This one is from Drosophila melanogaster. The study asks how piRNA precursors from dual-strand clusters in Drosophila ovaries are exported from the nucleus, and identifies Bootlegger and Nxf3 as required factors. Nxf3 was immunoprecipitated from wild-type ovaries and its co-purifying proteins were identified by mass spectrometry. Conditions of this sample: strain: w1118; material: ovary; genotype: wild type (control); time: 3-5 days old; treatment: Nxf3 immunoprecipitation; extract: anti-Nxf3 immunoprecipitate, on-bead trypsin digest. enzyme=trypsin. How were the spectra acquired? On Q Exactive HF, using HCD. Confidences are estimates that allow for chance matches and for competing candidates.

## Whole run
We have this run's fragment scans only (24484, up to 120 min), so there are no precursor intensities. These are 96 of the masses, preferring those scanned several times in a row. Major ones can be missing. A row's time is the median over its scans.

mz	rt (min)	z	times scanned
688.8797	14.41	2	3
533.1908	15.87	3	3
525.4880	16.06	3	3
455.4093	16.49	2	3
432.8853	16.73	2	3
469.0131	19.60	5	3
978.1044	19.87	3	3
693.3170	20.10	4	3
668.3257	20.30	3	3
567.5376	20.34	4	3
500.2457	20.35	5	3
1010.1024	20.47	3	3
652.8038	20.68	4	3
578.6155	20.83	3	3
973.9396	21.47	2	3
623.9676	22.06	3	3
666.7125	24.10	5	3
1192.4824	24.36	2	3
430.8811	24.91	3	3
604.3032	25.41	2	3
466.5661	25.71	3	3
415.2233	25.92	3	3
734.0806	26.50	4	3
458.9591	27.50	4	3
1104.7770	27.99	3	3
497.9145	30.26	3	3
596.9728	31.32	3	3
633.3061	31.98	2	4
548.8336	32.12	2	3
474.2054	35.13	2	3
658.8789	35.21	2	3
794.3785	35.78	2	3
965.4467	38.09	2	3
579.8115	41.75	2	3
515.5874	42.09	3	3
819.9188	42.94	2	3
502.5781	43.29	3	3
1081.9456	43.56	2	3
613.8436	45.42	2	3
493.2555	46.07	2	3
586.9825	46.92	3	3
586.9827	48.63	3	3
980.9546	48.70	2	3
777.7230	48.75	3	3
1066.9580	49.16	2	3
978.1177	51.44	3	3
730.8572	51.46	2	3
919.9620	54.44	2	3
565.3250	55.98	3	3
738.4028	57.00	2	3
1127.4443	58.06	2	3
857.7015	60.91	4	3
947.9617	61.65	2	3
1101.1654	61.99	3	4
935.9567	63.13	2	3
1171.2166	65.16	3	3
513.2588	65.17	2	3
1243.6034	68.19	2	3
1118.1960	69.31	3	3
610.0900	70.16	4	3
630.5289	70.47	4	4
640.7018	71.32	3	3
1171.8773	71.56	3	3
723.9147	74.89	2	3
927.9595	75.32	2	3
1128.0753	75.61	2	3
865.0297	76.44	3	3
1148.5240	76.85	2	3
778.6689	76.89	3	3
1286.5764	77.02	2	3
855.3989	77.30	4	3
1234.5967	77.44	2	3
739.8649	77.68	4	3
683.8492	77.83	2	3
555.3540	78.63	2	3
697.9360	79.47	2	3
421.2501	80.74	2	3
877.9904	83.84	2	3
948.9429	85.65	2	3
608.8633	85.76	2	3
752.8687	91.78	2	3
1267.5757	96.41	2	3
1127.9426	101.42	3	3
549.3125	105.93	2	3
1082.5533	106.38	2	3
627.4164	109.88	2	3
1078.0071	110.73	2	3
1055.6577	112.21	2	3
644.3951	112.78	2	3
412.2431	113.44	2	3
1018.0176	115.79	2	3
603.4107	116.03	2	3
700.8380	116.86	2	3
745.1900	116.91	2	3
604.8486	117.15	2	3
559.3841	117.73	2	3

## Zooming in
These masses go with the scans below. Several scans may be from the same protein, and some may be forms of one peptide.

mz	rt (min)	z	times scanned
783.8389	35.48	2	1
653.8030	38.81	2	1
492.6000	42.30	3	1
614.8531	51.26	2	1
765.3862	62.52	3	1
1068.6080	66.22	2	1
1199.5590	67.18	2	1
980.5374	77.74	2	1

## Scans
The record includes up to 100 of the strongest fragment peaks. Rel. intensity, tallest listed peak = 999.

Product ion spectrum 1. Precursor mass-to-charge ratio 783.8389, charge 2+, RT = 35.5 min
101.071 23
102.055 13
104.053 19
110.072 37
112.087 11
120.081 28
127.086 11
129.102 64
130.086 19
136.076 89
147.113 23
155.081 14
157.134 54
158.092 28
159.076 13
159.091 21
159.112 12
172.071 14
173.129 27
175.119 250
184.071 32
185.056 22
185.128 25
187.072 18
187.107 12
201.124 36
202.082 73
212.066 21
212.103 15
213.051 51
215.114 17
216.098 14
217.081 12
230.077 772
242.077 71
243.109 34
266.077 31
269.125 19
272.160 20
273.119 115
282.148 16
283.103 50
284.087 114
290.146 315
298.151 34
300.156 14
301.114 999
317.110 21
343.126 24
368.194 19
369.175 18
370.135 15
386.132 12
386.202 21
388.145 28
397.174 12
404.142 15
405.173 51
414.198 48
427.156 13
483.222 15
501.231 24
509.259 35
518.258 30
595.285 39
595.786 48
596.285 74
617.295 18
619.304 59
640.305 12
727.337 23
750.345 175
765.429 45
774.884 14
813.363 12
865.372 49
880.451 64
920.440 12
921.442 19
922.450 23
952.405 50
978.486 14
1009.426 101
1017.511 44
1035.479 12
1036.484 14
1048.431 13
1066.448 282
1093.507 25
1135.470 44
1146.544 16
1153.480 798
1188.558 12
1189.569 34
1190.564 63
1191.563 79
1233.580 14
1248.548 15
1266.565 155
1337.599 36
Annotated peaks:
y1	175.12
y2	290.15
y3	405.17
y4	518.26
y5	619.30
y6	750.35
y7	865.37
y8	952.41
y9	1009.43
y10	1066.45
y11	1153.48
y12	1266.57
y13	1337.60
b2	230.08
b3	301.11
b4	414.20
b5	501.23
y1-NH3	158.09
y3-NH3	388.15
y10-H2O	1048.43
y11-H2O	1135.47
y12-H2O	1248.55
b2-H2O	212.07
b2-NH3	213.05
b3-H2O	283.10
b3-NH3	284.09
b4-NH3	397.17
b5-H2O	483.22
a2	202.08
a3	273.12
a4	386.20
internal AI-CO	157.13
internal DA-CO	159.08
internal IS-CO	173.13
internal AI	185.13
internal DA	187.07
internal IS	201.12
internal AIS	272.16
internal DAI	300.16
internal GGSD	317.11
imm. M	104.05
imm. R-NH3	112.09
Match: NDAISGGSDMTLDDR (high, 99%)

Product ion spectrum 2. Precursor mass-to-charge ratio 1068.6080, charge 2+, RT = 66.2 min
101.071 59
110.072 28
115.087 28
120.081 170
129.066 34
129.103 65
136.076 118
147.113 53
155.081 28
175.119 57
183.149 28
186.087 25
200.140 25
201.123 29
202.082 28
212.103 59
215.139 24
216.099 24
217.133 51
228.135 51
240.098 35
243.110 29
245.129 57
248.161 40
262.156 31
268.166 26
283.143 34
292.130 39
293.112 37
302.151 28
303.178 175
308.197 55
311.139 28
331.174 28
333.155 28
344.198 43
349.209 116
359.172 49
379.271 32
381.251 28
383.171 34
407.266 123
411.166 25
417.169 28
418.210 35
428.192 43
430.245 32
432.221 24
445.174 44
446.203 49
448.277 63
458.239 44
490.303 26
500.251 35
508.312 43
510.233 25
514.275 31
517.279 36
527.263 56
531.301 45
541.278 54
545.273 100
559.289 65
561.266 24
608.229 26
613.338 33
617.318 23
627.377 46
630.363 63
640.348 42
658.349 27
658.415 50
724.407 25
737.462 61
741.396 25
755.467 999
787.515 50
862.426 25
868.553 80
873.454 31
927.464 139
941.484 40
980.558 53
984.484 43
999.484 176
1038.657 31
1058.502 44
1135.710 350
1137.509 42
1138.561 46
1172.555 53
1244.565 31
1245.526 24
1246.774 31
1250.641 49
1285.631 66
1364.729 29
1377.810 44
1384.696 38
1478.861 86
Annotated peaks:
y1	147.11
y2	248.16
y3	349.21
y4	448.28
y6	658.42
y7	755.47
y8	868.55
y10	1038.66
y11	1135.71
y13	1377.81
y14	1478.86
b2	201.12
b6	559.29
b9	873.45
y1-H2O	129.10
y7-H2O	737.46
b6-H2O	541.28
b7-H2O	640.35
b8-H2O	741.40
b10-NH3	984.48
b12-NH3	1138.56
b14-NH3	1364.73
internal GP	155.08
internal SGG	202.08
internal GGP	212.10
internal TN	216.10
internal PF-CO	217.13
internal NQ	243.11
internal PF	245.13
internal PGL	268.17
internal GPF	302.15
internal LPP	308.20
internal PFV	344.20
internal GGPF	359.17
internal PGLL	381.25
internal PPLV	407.27
internal PPLVT	508.31
imm. Q	101.07
imm. F	120.08
Match: LSGGPFVTNQPGLLPPLVTTK (high, 99%)

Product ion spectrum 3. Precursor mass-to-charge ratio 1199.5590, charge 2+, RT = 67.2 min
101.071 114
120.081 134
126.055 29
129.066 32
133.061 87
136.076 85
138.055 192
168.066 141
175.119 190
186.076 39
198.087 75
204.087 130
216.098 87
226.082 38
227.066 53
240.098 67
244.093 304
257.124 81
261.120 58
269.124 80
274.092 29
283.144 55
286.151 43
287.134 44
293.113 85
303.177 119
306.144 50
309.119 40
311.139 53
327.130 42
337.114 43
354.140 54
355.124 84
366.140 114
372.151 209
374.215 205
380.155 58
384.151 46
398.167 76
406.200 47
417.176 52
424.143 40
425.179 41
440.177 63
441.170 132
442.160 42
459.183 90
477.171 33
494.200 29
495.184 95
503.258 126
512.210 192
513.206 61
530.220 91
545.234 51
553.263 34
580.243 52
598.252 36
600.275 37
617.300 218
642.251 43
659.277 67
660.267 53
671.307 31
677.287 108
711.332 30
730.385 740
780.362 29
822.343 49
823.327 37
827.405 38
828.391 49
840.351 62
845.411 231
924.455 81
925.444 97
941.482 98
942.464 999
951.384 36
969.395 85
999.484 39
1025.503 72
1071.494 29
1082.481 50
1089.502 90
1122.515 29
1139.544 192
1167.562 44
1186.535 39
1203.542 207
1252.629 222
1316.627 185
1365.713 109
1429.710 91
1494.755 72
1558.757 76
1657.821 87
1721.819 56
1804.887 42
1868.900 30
Annotated peaks: no ion series assigned
Match: unknown

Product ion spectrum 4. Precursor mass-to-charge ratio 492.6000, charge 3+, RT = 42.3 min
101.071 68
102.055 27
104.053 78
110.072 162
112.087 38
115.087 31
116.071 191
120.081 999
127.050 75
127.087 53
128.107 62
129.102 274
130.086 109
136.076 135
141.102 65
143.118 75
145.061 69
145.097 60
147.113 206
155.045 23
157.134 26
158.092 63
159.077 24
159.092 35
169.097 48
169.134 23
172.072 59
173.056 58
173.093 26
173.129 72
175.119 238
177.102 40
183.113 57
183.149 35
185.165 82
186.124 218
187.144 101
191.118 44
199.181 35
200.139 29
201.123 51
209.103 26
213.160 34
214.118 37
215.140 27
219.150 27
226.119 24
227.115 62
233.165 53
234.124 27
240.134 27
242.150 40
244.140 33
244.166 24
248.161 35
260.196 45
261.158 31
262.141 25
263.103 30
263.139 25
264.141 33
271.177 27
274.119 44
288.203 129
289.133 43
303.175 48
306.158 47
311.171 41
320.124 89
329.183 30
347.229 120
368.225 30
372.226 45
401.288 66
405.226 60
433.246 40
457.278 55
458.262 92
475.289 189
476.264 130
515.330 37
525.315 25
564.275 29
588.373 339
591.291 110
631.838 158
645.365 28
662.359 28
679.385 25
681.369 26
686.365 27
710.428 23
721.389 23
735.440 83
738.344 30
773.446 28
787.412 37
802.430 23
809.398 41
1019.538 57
Annotated peaks:
y1	175.12
y2	306.16
y3	405.23
y4	476.26
y5	591.29
y7	809.40
y9	1019.54
y11²⁺	631.84
y12²⁺	681.37
b2	214.12
y1-NH3	158.09
y2-NH3	289.13
b7-NH3	721.39
a2	186.12
imm. M	104.05
imm. R-NH3	112.09
imm. F	120.08
Match: NVSRPIAFDAVMR (high, 99%)

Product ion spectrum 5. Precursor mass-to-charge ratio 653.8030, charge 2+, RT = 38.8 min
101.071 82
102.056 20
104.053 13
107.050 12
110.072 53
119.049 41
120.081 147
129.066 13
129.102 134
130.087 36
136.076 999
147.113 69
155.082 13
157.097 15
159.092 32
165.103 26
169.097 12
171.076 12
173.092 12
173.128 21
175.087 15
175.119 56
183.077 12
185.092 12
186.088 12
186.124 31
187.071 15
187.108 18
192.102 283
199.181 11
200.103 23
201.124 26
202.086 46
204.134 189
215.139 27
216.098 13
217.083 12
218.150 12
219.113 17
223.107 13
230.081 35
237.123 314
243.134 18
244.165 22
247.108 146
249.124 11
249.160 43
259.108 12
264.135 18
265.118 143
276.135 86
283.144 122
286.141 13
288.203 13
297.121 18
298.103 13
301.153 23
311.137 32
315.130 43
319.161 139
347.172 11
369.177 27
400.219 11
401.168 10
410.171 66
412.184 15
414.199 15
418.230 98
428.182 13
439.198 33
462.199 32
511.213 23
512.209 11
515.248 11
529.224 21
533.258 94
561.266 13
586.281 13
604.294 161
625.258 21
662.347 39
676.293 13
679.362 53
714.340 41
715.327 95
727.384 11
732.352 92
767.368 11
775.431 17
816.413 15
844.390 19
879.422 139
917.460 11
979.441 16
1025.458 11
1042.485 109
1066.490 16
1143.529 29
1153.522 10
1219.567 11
Annotated peaks:
y1	147.11
y2	204.13
y3	319.16
y4	418.23
y5	533.26
y6	604.29
y7	732.35
y8	879.42
y9	1042.49
y10	1143.53
b2	265.12
b3	428.18
y1-H2O	129.10
y1-NH3	130.09
y2-H2O	186.12
y2-NH3	187.11
y3-H2O	301.15
y4-H2O	400.22
y5-H2O	515.25
y6-H2O	586.28
y7-H2O	714.34
y7-NH3	715.33
y9-NH3	1025.46
b2-H2O	247.11
b3-H2O	410.17
a2	237.12
internal AD	187.07
internal QA	200.10
internal FQ	276.14
internal YF-CO	283.14
internal ADV	286.14
internal YF	311.14
internal QAD	315.13
internal FQA	347.17
internal ADVD	401.17
internal TYF	412.18
internal QADV	414.20
internal YFQ	439.20
internal FQAD	462.20
imm. Q	101.07
imm. F	120.08
imm. Y	136.08
Match: YTYFQADVDGK (high, 99%)

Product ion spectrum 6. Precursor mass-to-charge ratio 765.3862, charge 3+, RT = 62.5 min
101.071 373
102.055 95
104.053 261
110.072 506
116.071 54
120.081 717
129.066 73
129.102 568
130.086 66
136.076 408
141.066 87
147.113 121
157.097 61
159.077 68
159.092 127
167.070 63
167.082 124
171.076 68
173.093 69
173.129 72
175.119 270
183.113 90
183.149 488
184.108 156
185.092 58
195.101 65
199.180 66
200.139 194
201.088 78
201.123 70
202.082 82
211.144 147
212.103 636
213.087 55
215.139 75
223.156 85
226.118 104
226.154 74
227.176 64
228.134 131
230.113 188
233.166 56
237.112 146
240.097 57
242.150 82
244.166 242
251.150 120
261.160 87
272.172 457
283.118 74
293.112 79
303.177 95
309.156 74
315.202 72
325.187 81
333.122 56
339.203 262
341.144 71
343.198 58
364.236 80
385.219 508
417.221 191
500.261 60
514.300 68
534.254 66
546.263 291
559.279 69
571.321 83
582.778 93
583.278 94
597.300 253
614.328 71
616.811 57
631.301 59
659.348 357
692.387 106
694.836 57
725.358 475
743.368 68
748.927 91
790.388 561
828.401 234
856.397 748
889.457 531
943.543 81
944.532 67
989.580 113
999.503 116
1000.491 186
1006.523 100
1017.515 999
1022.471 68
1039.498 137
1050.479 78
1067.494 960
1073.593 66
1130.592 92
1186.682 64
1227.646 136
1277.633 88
Annotated peaks:
y1	175.12
y2	303.18
y3	417.22
y4	546.26
y5	659.35
y6	790.39
y7	889.46
y8	1017.52
y9	1130.59
y10	1227.65
y10²⁺	614.33
b3	385.22
b5	597.30
b6	725.36
b7	856.40
b9	1067.49
b9²⁺	534.25
b10²⁺	582.78
b11	1277.63
y8-H2O	999.50
y8-NH3	1000.49
y8-H2O²⁺	500.26
b3-H2O²⁺	184.11
b12-NH3²⁺	694.84
a7	828.40
a9	1039.50
internal PI-CO	183.15
internal DP-CO	185.09
internal QV-CO	200.14
internal PI	211.14
internal PN	212.10
internal DP	213.09
internal QV	228.13
internal IQ	242.15
internal PNP	309.16
internal NPI	325.19
internal PIQ	339.20
internal PDQ	341.14
imm. Q	101.07
imm. E	102.06
imm. M	104.05
b10²⁺ M+1	583.28
Match: RLDPDQMPNPIQVMIENQR (high, 99%)

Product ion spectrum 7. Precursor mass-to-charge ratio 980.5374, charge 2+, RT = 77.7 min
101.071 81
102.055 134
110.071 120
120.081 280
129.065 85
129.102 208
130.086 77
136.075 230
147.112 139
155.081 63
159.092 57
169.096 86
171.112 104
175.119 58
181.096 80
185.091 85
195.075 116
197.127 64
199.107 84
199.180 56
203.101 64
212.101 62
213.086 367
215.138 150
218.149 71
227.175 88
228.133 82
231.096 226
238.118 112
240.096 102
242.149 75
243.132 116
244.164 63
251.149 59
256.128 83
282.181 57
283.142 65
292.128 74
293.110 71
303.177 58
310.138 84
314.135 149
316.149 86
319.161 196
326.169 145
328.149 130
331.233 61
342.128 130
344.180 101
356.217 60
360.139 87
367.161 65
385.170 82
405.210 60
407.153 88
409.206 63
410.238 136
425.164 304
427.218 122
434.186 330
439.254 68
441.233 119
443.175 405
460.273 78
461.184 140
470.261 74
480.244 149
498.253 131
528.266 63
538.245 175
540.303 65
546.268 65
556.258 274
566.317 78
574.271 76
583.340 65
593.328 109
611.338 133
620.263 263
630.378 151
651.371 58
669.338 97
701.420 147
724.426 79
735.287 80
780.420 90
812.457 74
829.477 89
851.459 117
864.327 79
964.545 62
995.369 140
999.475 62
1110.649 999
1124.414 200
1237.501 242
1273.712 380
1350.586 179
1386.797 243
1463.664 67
Annotated peaks:
y1	147.11
y3	331.23
y4	460.27
y6	630.38
y7	701.42
y8	829.48
y11	1110.65
y12	1273.71
y13	1386.80
b2	231.10
b3	360.14
b4	461.18
b5	574.27
y1-H2O	129.10
y1-NH3	130.09
y8-NH3	812.46
b2-H2O	213.09
b3-H2O	342.13
b4-H2O	443.18
b5-H2O	556.26
b6-H2O	669.34
a1	102.06
a2	203.10
internal AGL	242.15
internal PAI	282.18
internal ETI-H2O	326.17
internal ETI	344.18
internal PAIQ	410.24
imm. Q	101.07
imm. Y	136.08
Match: ETETILYPAIQAGLEALK (high, 99%)

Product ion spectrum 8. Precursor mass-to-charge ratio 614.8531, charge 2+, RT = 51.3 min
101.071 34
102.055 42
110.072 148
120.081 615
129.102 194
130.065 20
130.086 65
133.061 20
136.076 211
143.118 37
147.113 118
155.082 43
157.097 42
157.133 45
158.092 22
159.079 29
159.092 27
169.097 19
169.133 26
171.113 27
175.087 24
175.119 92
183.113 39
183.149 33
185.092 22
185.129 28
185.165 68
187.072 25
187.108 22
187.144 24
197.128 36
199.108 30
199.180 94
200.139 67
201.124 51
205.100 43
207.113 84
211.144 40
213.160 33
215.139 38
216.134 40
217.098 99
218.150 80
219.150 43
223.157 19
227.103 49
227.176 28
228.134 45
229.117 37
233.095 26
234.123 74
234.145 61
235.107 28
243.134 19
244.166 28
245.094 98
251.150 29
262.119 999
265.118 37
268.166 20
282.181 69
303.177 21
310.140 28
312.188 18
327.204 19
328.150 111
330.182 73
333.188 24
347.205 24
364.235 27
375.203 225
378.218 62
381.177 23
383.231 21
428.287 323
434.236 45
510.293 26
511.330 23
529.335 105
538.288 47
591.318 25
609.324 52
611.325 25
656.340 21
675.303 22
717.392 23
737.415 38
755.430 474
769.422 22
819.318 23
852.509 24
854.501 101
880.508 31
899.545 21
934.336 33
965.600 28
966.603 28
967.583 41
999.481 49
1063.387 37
Annotated peaks:
y1	147.11
y2	218.15
y4	428.29
y5	529.34
y7	755.43
y7²⁺	378.22
y8	854.50
y9	967.58
b2	262.12
b3	375.20
y1-H2O	129.10
y1-NH3	130.09
y2-H2O	200.14
y2-NH3	201.12
y7-H2O	737.42
b2-NH3	245.09
a2	234.12
a3	347.21
internal LA-CO	157.13
internal VP-CO	169.13
internal TP-CO	171.11
internal PL-CO	183.15
internal LA	185.13
internal IV-CO	185.17
internal VP	197.13
internal TP	199.11
internal PL	211.14
internal IV	213.16
internal PE	227.10
internal NI	228.13
internal PLA	282.18
internal PET-H2O	310.14
internal NIV	327.20
internal PET	328.15
internal TPLA	383.23
internal PETPL	538.29
internal PETPLA	609.32
imm. E	102.06
imm. F	120.08
Match: FNIVPETPLAK (high, 99%)

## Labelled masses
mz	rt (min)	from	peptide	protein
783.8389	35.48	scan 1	NDAISGGSDMTLDDR	Sec24CD
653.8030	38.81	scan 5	YTYFQADVDGK	Sec24CD
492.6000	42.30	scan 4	NVSRPIAFDAVMR	Sec24CD
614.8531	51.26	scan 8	FNIVPETPLAK	Sec24CD
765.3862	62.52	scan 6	RLDPDQMPNPIQVMIENQR	Sec24CD
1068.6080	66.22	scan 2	LSGGPFVTNQPGLLPPLVTTK	Sec24CD
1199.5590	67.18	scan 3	unknown	-
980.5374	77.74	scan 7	ETETILYPAIQAGLEALK	Sec24CD

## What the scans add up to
- Scans 1, 2, 4, 5, 6, 7 and 8: 7 peptides of Secretory 24CD, isoform C (Sec24CD, M9PC99). These scans cover residues 421-460, 714-731, 823-833, 842-854, 1014-1028 and 1119-1129 of its 1231 residues.